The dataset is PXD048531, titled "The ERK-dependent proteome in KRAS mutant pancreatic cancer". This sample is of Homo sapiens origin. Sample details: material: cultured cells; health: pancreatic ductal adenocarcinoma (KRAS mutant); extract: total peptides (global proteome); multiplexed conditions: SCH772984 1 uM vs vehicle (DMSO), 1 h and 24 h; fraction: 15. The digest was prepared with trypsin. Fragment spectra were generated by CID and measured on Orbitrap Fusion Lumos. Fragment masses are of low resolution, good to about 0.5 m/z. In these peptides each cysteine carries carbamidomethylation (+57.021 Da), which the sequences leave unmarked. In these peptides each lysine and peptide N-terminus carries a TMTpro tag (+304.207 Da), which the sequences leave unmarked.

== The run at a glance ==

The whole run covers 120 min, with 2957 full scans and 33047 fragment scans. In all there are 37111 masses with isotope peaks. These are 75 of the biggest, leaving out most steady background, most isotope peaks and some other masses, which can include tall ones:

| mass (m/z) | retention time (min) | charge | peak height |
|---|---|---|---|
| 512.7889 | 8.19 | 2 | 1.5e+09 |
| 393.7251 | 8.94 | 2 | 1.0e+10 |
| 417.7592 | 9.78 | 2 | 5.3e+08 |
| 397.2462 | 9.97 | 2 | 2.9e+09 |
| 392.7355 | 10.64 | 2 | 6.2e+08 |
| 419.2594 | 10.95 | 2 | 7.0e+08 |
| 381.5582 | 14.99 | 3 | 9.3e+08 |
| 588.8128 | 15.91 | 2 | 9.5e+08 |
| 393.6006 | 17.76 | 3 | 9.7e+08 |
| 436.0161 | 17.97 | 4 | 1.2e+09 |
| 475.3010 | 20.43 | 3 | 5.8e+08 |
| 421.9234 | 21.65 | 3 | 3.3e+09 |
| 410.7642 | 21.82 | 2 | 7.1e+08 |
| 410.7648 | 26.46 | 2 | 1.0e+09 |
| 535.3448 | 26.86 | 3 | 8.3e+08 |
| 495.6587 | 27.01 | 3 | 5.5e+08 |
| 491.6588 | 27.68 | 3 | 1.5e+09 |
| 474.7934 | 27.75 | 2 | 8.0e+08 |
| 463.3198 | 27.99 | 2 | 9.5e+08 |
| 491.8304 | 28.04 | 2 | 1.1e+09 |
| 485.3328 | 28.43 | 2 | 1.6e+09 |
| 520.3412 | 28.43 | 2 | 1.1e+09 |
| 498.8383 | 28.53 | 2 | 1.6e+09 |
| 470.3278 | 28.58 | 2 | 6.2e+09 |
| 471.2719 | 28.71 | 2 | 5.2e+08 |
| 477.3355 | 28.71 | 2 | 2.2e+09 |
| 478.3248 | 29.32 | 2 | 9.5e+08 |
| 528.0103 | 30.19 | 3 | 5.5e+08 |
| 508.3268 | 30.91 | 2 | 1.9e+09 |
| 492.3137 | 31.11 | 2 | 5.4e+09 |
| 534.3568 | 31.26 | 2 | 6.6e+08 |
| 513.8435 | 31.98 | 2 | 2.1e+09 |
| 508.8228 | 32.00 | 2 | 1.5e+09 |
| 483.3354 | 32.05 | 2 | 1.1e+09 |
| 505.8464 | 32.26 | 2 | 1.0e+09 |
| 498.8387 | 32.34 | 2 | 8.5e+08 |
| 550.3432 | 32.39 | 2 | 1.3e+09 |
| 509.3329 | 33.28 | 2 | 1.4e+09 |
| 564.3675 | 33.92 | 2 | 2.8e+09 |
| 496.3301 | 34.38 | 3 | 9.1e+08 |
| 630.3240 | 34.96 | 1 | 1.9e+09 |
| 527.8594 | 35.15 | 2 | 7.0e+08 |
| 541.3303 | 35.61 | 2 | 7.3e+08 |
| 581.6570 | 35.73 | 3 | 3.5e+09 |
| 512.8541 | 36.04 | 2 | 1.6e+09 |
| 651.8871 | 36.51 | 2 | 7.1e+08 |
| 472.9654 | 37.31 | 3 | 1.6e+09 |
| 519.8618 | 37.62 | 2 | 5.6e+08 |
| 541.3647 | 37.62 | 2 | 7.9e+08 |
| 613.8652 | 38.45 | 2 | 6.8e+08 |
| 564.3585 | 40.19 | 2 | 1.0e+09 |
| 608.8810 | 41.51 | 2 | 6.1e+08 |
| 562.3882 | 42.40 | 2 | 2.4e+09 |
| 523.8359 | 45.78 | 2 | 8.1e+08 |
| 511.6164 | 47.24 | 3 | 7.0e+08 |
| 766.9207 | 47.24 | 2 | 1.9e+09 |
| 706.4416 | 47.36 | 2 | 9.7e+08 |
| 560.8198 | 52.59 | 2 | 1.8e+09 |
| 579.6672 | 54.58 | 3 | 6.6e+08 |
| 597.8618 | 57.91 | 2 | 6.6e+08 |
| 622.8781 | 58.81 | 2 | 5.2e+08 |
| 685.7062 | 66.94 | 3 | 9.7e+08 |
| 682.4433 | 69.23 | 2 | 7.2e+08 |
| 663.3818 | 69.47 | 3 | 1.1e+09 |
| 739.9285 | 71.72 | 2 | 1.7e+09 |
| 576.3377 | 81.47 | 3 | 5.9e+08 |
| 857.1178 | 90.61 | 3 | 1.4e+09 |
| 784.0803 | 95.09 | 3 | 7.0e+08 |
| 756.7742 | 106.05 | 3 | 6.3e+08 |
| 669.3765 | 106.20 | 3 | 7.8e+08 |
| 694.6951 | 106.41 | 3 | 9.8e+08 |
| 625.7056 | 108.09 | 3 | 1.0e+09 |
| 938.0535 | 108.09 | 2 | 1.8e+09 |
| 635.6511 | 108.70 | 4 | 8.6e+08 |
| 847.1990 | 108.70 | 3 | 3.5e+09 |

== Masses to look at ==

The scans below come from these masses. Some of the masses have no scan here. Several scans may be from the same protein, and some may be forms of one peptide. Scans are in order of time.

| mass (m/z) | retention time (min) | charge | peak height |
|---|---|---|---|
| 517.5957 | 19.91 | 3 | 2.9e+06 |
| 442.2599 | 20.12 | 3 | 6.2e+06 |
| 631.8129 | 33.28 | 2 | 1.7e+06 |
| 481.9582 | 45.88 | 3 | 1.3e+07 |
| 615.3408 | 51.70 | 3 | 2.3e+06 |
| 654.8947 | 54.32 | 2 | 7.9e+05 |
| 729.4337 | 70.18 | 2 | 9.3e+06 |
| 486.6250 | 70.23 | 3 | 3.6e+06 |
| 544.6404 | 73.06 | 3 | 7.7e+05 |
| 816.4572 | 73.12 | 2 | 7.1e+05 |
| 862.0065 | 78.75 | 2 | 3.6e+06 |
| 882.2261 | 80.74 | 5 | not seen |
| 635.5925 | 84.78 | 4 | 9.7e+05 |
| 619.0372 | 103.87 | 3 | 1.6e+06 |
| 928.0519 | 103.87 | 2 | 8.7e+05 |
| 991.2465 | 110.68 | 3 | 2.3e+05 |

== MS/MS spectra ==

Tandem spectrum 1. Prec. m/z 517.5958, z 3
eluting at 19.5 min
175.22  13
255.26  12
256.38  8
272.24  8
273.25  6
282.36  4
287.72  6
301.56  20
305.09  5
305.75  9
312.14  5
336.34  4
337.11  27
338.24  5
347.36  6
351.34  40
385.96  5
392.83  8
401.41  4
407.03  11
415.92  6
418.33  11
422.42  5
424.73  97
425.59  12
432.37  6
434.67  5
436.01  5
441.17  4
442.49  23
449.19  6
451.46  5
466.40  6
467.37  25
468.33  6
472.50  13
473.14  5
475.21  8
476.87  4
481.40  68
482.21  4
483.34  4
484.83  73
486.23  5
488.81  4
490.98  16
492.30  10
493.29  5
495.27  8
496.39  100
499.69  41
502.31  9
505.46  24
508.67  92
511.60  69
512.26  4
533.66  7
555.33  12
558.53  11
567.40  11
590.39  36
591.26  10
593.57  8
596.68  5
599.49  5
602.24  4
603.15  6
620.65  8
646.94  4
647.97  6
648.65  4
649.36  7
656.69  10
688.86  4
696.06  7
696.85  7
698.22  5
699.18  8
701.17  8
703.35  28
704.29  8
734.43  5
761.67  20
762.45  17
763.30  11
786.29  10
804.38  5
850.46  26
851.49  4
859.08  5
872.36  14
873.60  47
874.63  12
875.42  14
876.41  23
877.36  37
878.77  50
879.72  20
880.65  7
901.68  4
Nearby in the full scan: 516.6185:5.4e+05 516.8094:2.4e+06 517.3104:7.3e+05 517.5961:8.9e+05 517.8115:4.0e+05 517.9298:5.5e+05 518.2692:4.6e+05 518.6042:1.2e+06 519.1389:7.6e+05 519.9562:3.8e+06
Peak labels: 175.22 -> y1; 272.24 -> y2-H2O; 347.36 -> y3; 351.34 -> b3++; 418.33 -> y4; 424.73 -> b4++; 442.49 -> b1; 472.50 -> b5-H2O++; 475.21 -> y9++; 481.40 -> b5++; 511.60 -> prec-H2O+++; 555.33 -> y10++; 558.53 -> b7-H2O++; 567.40 -> b7++; 590.39 -> y6; 591.26 -> y6 M+1; 602.24 -> b2; 703.35 -> y7; 704.29 -> y7 M+1; 850.46 -> y8; 851.49 -> y8 M+1
Putative peptide: HCVM[+15.9949]IATAGDR (confidence 0.99)
From: Chaperone Ric-8A (RIC8A, Q9NPQ8)

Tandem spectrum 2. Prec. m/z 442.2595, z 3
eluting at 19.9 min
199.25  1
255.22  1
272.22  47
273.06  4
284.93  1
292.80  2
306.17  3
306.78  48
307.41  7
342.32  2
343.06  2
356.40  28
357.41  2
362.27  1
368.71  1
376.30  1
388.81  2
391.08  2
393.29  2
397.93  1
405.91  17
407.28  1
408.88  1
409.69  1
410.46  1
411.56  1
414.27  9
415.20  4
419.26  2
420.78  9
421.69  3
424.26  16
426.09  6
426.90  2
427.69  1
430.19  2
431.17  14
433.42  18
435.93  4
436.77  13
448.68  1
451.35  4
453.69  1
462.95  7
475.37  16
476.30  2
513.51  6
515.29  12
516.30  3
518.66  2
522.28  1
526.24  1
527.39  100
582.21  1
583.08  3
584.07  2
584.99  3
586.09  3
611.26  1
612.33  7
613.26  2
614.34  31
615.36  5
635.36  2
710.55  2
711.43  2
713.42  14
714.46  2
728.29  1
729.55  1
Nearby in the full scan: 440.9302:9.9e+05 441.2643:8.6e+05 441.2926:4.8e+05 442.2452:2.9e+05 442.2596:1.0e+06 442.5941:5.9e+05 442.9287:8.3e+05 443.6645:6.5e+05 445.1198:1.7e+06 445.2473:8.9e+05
Peak labels: 272.22 -> y2; 306.78 -> b3++; 356.40 -> b4++; 405.91 -> b5++; 462.95 -> b6++; 475.37 -> b2; 476.30 -> b2 M+1; 515.29 -> y4; 516.30 -> y4 M+1; 527.39 -> b7++; 612.33 -> b3; 613.26 -> b3 M+1; 614.34 -> y5; 615.36 -> y5 M+1; 713.42 -> y6; 714.46 -> y6 M+1
Putative peptide: AVHVVNEPR (confidence 0.99)
From: Alpha-tocopherol transfer protein-like (TTPAL, Q9BTX7)

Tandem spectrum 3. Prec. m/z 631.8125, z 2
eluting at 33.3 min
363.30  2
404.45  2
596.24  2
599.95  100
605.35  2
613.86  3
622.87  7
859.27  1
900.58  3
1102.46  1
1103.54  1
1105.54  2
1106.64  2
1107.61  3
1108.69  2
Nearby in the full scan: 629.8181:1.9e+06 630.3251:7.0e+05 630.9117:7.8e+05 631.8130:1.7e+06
Peak labels: 363.30 -> y3; 404.45 -> b1; 622.87 -> prec-H2O++; 900.58 -> b5
Putative peptide: VYM[+15.9949]GEMGR (confidence 0.45)
From: NADPH--cytochrome P450 reductase (POR, P16435), if the peptide is right

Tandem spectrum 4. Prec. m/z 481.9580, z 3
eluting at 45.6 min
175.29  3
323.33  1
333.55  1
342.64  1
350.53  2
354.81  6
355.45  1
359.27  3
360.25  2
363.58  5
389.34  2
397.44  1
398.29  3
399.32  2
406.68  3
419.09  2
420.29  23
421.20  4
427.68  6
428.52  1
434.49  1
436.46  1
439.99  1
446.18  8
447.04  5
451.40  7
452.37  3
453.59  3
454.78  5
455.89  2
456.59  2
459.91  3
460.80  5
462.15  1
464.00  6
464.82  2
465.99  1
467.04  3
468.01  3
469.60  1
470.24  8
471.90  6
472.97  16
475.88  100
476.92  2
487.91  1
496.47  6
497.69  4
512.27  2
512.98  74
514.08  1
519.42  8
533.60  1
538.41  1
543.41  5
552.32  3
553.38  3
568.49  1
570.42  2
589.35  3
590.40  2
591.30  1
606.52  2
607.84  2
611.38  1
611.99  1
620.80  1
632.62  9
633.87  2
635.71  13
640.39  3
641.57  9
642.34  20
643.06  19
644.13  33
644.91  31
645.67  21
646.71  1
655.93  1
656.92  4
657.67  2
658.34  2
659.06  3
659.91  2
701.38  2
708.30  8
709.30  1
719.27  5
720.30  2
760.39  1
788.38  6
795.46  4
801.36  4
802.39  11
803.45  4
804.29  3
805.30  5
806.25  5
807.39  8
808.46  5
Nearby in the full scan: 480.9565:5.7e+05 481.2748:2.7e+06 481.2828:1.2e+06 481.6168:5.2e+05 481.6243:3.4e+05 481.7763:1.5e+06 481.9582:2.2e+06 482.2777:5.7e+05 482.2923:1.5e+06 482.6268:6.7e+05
Peak labels: 175.29 -> y1; 359.27 -> y3; 420.29 -> b1; 421.20 -> b1 M+1; 475.88 -> prec-H2O+++; 512.98 -> y9++; 519.42 -> b2; 632.62 -> b3; 635.71 -> b9++
Putative peptide: DVLSPLRPSR (confidence 0.45)
From: Kinesin-like protein KIF1A (KIF1A, Q12756), if the peptide is right

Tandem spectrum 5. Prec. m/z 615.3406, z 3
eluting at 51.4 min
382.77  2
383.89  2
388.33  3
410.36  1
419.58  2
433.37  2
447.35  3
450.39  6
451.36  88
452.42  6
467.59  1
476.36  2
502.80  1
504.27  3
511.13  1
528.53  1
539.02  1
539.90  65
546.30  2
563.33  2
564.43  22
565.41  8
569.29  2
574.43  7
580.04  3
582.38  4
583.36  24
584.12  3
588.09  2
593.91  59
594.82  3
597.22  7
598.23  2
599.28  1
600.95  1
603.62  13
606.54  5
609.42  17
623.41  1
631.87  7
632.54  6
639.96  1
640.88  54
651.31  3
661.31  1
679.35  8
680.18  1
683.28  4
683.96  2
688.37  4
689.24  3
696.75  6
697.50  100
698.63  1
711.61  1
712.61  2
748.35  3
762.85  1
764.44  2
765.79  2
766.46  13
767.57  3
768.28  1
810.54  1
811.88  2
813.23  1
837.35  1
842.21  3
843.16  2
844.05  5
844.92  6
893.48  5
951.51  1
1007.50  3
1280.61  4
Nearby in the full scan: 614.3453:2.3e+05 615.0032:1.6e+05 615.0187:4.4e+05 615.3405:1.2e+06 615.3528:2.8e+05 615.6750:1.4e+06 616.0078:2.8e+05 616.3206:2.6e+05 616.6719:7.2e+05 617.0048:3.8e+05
Peak labels: 447.35 -> b5++; 451.36 -> y1; 452.42 -> y1 M+1; 539.90 -> b7++; 564.43 -> y2; 565.41 -> y2 M+1; 574.43 -> b8-H2O++; 583.36 -> b8++; 609.42 -> prec-H2O+++; 631.87 -> b9-H2O++; 640.88 -> b9++; 651.31 -> b3; 679.35 -> y3; 680.18 -> y3 M+1; 688.37 -> b10-H2O++; 697.50 -> b10++; 766.46 -> y4; 767.57 -> y4 M+1; 893.48 -> b5; 951.51 -> y6; 1007.50 -> b6; 1280.61 -> b9
Putative peptide: QAM[+15.9949]LENASDIK (confidence 0.99)
From: ATP-binding cassette sub-family F member 1 (ABCF1, Q8NE71)

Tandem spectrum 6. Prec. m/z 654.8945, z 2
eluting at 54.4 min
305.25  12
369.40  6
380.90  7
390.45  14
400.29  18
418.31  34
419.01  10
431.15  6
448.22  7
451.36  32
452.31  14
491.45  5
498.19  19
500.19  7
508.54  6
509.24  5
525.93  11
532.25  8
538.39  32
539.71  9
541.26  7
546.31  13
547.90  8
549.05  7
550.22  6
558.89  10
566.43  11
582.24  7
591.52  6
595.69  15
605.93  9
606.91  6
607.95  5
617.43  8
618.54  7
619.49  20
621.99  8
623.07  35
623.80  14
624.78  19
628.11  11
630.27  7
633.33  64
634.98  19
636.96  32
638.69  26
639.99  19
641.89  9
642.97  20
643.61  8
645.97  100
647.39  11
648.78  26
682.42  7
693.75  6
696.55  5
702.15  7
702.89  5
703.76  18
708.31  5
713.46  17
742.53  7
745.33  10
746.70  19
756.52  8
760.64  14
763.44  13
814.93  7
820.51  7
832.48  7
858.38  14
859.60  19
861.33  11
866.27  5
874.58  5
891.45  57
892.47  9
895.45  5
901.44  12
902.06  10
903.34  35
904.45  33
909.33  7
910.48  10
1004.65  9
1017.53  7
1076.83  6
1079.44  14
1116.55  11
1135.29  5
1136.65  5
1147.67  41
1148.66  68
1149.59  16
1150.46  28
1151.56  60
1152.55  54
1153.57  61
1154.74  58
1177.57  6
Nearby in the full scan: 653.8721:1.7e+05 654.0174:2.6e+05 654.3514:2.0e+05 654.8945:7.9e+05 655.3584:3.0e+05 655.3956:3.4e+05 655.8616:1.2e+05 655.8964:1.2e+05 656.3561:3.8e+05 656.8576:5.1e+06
Peak labels: 390.45 -> a1; 418.31 -> b1; 431.15 -> y4-NH3; 448.22 -> y4; 532.25 -> y5-NH3; 546.31 -> b2; 619.49 -> a3; 630.27 -> b3-NH3; 645.97 -> prec-H2O++; 647.39 -> b3; 742.53 -> b4-H2O; 760.64 -> b4; 763.44 -> y7; 891.45 -> y8; 892.47 -> y8 M+1; 1017.53 -> b7-H2O; 1116.55 -> b8-H2O
Putative peptide: IQTLTSSVR (confidence 0.95)
From: NADPH--cytochrome P450 reductase (POR, P16435)

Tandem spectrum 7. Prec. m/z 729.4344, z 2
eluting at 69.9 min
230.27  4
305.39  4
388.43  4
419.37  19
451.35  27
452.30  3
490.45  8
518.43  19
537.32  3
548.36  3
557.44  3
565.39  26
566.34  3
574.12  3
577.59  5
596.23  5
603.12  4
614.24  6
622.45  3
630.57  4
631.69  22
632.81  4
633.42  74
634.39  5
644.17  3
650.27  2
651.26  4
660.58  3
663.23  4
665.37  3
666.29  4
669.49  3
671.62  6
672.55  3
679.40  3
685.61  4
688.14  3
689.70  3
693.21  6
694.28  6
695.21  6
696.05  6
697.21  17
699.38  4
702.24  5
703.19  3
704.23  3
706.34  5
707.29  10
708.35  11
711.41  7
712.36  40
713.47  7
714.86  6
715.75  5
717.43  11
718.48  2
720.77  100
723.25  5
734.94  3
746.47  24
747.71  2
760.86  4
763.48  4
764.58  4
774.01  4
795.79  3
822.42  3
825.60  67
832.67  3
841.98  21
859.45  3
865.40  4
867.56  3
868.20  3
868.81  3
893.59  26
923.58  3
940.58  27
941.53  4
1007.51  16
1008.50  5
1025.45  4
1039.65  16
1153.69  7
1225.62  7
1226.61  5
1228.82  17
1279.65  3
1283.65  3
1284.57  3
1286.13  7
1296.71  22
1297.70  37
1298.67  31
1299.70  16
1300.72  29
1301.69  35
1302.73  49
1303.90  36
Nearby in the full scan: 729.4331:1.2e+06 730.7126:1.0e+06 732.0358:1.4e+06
Peak labels: 419.37 -> b1; 451.35 -> y1; 452.30 -> y1 M+1; 490.45 -> a2; 518.43 -> b2; 548.36 -> y2-NH3; 565.39 -> y2; 566.34 -> y2 M+1; 633.42 -> b3; 634.39 -> b3 M+1; 712.36 -> y3; 713.47 -> y3 M+1; 720.77 -> prec-H2O++; 746.47 -> b4; 825.60 -> y4; 893.59 -> b5; 923.58 -> y5-NH3; 940.58 -> y5; 941.53 -> y5 M+1; 1007.51 -> b6; 1008.50 -> b6 M+1; 1039.65 -> y6
Putative peptide: NVDIFNK (confidence 0.99)
From: Sentrin-specific protease 3 (SENP3, Q9H4L4)

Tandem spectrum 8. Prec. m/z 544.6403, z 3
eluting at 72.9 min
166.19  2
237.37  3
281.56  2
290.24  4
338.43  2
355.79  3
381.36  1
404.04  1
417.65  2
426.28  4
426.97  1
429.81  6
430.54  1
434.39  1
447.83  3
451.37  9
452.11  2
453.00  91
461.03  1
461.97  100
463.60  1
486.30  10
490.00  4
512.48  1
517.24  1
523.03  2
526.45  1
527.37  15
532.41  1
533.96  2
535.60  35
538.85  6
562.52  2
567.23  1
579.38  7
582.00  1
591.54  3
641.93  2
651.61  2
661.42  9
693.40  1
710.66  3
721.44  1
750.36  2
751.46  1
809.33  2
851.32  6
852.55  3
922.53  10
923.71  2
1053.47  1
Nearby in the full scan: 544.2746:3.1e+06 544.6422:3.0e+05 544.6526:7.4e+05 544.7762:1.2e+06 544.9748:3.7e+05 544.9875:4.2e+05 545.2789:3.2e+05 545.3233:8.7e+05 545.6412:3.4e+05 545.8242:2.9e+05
Peak labels: 290.24 -> y2++; 355.79 -> y3++; 451.37 -> y1; 453.00 -> b5-H2O++; 461.97 -> b5++; 527.37 -> b6++; 538.85 -> prec-H2O+++; 579.38 -> y2; 591.54 -> b7++; 710.66 -> y3; 922.53 -> b5; 923.71 -> b5 M+1
Putative peptide: NFQDIMQK (confidence 0.90)
From: 5-aminolevulinate synthase, non-specific, mitochondrial (ALAS1, P13196)

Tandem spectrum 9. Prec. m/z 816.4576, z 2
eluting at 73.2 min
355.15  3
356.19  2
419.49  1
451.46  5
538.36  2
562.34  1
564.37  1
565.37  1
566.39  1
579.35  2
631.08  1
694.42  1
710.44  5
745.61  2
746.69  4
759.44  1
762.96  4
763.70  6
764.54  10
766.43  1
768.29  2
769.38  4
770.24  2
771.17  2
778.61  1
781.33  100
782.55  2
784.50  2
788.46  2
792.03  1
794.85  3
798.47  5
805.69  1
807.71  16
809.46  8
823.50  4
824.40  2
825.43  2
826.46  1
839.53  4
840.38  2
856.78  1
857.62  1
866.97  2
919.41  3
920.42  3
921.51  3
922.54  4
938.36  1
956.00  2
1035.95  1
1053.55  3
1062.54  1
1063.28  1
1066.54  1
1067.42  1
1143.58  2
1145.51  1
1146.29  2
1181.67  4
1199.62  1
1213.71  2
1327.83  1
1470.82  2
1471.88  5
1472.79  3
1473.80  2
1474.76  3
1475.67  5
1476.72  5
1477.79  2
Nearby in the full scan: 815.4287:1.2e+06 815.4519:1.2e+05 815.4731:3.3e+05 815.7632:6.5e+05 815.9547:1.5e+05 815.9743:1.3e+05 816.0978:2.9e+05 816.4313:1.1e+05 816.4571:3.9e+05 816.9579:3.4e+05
The same neutral mass as scan 8, at another charge and at about the same time. The peaks in common include scan 8's b5, y1, y2 and y3.
Peak labels: 451.46 -> y1; 579.35 -> y2; 710.44 -> y3; 807.71 -> prec-H2O++; 809.46 -> b4; 823.50 -> y4; 824.40 -> y4 M+1; 922.54 -> b5; 1053.55 -> b6; 1181.67 -> b7
Putative peptide: NFQDIMQK (confidence 0.99)
From: 5-aminolevulinate synthase, non-specific, mitochondrial (ALAS1, P13196)

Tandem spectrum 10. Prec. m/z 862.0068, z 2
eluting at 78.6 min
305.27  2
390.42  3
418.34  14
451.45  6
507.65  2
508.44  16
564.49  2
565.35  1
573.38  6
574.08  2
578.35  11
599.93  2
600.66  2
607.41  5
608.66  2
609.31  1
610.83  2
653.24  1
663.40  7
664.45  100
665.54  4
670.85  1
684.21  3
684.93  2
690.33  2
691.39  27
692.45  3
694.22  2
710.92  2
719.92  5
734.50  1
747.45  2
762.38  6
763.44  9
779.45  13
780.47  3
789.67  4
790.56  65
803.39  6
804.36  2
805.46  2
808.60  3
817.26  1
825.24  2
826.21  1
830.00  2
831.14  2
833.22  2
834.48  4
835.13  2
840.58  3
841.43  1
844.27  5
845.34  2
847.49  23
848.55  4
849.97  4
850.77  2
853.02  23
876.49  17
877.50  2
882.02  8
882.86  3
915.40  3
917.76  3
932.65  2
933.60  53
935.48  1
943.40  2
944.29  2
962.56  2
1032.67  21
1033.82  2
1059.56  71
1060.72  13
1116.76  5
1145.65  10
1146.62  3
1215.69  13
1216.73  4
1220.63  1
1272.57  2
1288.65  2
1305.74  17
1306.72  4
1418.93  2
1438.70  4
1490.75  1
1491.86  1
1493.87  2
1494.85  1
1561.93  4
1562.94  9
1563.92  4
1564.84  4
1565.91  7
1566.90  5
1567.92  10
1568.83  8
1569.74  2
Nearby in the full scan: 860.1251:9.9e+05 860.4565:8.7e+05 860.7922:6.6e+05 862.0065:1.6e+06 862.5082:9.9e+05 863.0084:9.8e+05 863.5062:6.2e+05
Peak labels: 418.34 -> b1; 451.45 -> y1; 508.44 -> y2; 573.38 -> y9++; 578.35 -> b2; 607.41 -> y3; 663.40 -> a3; 664.45 -> y4; 665.54 -> y4 M+1; 691.39 -> b3; 692.45 -> b3 M+1; 779.45 -> y5; 780.47 -> y5 M+1; 790.56 -> b4; 847.49 -> b5; 848.55 -> b5 M+1; 853.02 -> prec-H2O++; 876.49 -> y6; 877.50 -> y6 M+1; 933.60 -> y7; 1032.67 -> y8; 1033.82 -> y8 M+1; 1059.56 -> b7; 1060.72 -> b7 M+1; 1116.76 -> b8; 1145.65 -> y9; 1146.62 -> y9 M+1; 1215.69 -> b9; 1216.73 -> b9 M+1; 1272.57 -> b10; 1305.74 -> y10; 1306.72 -> y10 M+1
Putative peptide: ICIVGPN[+0.9840]GVGK (confidence 0.99)
From: ATP-binding cassette sub-family F member 1 (ABCF1, Q8NE71)

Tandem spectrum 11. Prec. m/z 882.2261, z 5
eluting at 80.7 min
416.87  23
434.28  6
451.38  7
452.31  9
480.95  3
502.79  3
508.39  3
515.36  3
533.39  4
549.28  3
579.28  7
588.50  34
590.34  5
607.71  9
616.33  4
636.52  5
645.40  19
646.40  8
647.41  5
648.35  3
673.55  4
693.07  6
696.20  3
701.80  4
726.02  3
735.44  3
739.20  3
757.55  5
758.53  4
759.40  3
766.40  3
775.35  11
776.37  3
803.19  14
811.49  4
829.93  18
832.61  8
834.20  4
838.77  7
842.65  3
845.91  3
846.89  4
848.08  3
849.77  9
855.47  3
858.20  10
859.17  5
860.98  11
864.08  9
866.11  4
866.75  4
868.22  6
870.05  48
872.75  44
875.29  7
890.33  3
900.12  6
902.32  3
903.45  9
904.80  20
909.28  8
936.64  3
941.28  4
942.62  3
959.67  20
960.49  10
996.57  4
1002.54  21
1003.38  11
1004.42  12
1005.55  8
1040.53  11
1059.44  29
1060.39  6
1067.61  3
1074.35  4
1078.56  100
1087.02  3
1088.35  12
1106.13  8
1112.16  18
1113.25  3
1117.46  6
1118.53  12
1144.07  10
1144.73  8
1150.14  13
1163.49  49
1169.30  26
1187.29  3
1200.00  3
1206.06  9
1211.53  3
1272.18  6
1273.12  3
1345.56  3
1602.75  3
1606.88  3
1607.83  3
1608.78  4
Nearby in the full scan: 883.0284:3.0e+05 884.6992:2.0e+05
Peak labels: 416.87 -> b6++; 434.28 -> b1; 452.31 -> b7++; 515.36 -> b2-H2O; 533.39 -> b2; 588.50 -> b10++; 590.34 -> b3; 645.40 -> b12++; 775.35 -> b5; 776.37 -> b5 M+1; 803.19 -> y13++; 832.61 -> b6; 903.45 -> b7; 959.67 -> y26+++; 1002.54 -> y27+++; 1040.53 -> y28+++; 1059.44 -> y29+++; 1078.56 -> y30+++; 1088.35 -> y19++; 1112.16 -> y31+++; 1118.53 -> y8-NH3; 1144.73 -> y20++; 1150.14 -> y32+++; 1169.30 -> y33+++; 1272.18 -> y23++; 1345.56 -> y10
Putative peptide: EVGGQGAGNTGGLEPVHPASLPDSSLATSAPLCCTLCHER (confidence 0.99)
From: Isoform 2 of Interferon regulatory factor 2-binding protein 2 (IRF2BP2, Q7Z5L9-2) (or a close relative)

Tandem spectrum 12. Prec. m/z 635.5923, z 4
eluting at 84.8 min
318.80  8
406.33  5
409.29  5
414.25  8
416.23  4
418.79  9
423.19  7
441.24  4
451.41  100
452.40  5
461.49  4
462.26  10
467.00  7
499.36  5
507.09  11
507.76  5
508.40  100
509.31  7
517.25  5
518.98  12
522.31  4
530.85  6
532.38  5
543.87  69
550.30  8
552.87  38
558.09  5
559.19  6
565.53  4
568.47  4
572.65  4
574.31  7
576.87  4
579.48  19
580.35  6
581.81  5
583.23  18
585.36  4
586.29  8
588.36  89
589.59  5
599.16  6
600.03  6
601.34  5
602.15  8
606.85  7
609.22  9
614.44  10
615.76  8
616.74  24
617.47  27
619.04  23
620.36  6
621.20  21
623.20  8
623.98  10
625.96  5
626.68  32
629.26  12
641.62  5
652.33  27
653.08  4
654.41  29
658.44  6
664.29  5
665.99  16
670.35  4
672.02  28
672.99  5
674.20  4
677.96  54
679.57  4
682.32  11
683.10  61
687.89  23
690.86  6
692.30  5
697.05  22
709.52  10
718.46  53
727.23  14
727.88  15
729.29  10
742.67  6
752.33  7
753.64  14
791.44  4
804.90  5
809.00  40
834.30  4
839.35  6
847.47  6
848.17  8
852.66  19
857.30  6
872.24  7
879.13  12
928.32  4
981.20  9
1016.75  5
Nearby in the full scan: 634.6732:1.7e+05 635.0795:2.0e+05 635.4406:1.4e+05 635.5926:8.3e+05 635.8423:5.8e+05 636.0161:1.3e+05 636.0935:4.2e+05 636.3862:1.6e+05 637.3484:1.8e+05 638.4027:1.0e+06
Peak labels: 318.80 -> y4++; 418.79 -> y6++; 451.41 -> y1; 452.40 -> y1 M+1; 508.40 -> y2; 509.31 -> y2 M+1; 518.98 -> y8++; 552.87 -> b9++; 579.48 -> y3; 580.35 -> y3 M+1; 619.04 -> y10++; 652.33 -> b12++; 654.41 -> y11++; 683.10 -> y12++; 687.89 -> b13++; 718.46 -> y13++; 809.00 -> b15++; 848.17 -> y16++; 852.66 -> b16++; 879.13 -> b17-H2O++; 981.20 -> b19++
Putative peptide: GPADSLSTAAGAAELSAEGAGK (confidence 0.99)
From: Isoform 2 of Interferon regulatory factor 2-binding protein 2 (IRF2BP2, Q7Z5L9-2) (or a close relative)

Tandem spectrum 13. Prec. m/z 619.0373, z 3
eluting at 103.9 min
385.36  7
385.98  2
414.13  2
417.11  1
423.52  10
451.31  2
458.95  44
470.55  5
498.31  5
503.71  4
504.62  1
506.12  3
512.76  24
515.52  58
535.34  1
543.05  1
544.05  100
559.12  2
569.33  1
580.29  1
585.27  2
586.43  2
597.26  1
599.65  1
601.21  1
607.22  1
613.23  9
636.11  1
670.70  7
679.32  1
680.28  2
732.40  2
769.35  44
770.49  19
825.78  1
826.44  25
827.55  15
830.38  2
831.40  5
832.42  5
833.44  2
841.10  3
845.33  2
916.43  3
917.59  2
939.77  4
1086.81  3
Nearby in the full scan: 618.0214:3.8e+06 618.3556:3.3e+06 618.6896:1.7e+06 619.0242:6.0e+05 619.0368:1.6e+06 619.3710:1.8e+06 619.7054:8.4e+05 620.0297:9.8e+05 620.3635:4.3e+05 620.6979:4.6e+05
Peak labels: 385.36 -> y7++; 423.52 -> b6++; 458.95 -> b7++; 470.55 -> y9++; 498.31 -> y4; 515.52 -> b8++; 544.05 -> b9++; 613.23 -> prec-H2O+++; 769.35 -> y7; 770.49 -> y7 M+1; 826.44 -> y8; 827.55 -> y8 M+1; 841.10 -> b15++; 916.43 -> b7; 917.59 -> b7 M+1; 939.77 -> y9; 1086.81 -> b9
Putative peptide: ALDAGLALGPSSPLLR (confidence 0.90)
From: BLOC-2 complex member HPS6 (HPS6, Q86YV9)

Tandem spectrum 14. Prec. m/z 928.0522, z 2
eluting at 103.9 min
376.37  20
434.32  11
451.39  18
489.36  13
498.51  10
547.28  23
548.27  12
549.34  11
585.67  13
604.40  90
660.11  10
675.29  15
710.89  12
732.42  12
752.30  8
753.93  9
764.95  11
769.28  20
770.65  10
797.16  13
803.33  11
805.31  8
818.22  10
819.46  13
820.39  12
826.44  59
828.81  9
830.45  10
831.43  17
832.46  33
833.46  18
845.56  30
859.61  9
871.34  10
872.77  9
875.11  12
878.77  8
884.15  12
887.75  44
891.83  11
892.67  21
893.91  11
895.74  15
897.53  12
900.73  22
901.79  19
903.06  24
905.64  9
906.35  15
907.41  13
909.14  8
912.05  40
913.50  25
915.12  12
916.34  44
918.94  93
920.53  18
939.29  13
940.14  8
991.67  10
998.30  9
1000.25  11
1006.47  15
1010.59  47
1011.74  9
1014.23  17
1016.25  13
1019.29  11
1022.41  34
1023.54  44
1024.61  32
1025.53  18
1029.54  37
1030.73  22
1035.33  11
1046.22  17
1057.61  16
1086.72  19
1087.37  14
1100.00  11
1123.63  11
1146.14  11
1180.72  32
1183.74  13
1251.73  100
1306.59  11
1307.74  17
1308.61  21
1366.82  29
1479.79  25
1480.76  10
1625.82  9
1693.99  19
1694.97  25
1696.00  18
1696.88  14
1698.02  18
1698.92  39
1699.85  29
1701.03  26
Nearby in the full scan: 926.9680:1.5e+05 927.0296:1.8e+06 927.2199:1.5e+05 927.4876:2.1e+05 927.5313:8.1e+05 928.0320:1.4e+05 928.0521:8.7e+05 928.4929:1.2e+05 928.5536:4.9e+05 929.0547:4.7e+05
Same neutral mass as scan 13, at another charge and at about the same time. Shared peaks include that scan's b7, b9, y4, y7 and y8.
Peak labels: 376.37 -> b1; 489.36 -> b2; 498.51 -> y4; 604.40 -> b3; 675.29 -> b4; 732.42 -> b5; 769.28 -> y7; 826.44 -> y8; 845.56 -> b6; 916.34 -> b7; 918.94 -> prec-H2O++; 1010.59 -> y10; 1011.74 -> y10 M+1; 1029.54 -> b8; 1030.73 -> b8 M+1; 1086.72 -> b9; 1123.63 -> y11; 1180.72 -> y12; 1183.74 -> b10; 1251.73 -> y13; 1366.82 -> y14; 1479.79 -> y15; 1480.76 -> y15 M+1
Putative peptide: ALDAGLALGPSSPLLR (confidence 0.99)
From: BLOC-2 complex member HPS6 (HPS6, Q86YV9)

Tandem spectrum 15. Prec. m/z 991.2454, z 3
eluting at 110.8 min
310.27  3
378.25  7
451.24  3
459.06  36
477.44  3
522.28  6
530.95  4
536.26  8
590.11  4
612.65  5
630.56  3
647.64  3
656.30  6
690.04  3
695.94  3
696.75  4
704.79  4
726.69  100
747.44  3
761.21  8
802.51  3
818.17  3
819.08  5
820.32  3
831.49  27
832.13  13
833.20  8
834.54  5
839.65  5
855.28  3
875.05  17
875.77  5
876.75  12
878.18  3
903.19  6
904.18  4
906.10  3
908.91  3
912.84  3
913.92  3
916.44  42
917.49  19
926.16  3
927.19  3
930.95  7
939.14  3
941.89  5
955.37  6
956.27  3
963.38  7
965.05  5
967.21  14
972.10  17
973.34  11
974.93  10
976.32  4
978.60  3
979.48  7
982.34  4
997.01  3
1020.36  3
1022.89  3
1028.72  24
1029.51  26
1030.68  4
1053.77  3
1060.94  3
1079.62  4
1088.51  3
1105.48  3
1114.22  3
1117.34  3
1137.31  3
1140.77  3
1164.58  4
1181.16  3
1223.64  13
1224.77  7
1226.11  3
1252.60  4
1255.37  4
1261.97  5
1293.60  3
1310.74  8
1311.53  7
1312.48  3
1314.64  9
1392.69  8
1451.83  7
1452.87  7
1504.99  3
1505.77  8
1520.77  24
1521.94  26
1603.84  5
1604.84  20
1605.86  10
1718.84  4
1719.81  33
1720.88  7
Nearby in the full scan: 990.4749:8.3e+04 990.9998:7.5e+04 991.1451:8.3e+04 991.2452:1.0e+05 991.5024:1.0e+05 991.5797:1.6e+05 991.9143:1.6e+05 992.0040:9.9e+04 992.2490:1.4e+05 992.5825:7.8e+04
Peak labels: 451.24 -> y1; 459.06 -> y6++; 522.28 -> y2; 726.69 -> y11++; 761.21 -> b11++; 831.49 -> y13++; 875.05 -> y14++; 916.44 -> y6; 917.49 -> y6 M+1; 972.10 -> b15++; 1028.72 -> b16++; 1029.51 -> y7; 1030.68 -> y7 M+1; 1223.64 -> b8; 1224.77 -> b8 M+1; 1310.74 -> b9; 1451.83 -> y11; 1452.87 -> y11 M+1; 1520.77 -> b11; 1521.94 -> b11 M+1
Putative peptide: VLLTDTLYSPLPPDLLPPEAAK (confidence 0.90)
From: Kinesin-like protein KIF1A (KIF1A, Q12756)

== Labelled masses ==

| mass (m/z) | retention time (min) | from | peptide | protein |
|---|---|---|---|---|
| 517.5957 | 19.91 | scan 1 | HCVM[+15.9949]IATAGDR | RIC8A |
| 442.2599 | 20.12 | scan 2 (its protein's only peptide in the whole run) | AVHVVNEPR | TTPAL (rests on one peptide) |
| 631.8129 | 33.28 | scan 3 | VYM[+15.9949]GEMGR (only a guess) | POR, if the peptide is right |
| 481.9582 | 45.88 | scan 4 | DVLSPLRPSR (only a guess) | KIF1A, if the peptide is right |
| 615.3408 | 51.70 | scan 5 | QAM[+15.9949]LENASDIK | ABCF1 |
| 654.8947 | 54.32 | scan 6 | IQTLTSSVR | POR |
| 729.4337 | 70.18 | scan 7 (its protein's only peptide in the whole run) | NVDIFNK | SENP3 (rests on one peptide) |
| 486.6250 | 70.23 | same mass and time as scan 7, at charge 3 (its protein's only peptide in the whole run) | NVDIFNK | SENP3 (rests on one peptide) |
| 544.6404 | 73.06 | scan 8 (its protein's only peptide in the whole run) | NFQDIMQK | ALAS1 (rests on one peptide) |
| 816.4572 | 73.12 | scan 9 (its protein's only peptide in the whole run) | NFQDIMQK | ALAS1 (rests on one peptide) |
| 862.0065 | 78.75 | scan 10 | ICIVGPN[+0.9840]GVGK | ABCF1 |
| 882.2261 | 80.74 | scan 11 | EVGGQGAGNTGGLEPVHPASLPDSSLATSAPLCCTLCHER | IRF2BP2 (or a close relative) |
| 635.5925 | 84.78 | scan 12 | GPADSLSTAAGAAELSAEGAGK | IRF2BP2 (or a close relative) |
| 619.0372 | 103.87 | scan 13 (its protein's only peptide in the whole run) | ALDAGLALGPSSPLLR | HPS6 (rests on one peptide) |
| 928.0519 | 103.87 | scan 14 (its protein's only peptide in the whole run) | ALDAGLALGPSSPLLR | HPS6 (rests on one peptide) |
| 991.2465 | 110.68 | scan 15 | VLLTDTLYSPLPPDLLPPEAAK | KIF1A |

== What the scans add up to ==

- Scans 5 and 10: 2 peptides of ATP-binding cassette sub-family F member 1 (ABCF1, Q8NE71). These scans cover residues 295-305 and 654-664 of its 845 residues.
- Scans 11 and 12: 2 peptides of Isoform 2 of Interferon regulatory factor 2-binding protein 2 (IRF2BP2, Q7Z5L9-2). These scans cover residues 268-289 and 457-496 of its 571 residues. Each could also come from a close relative.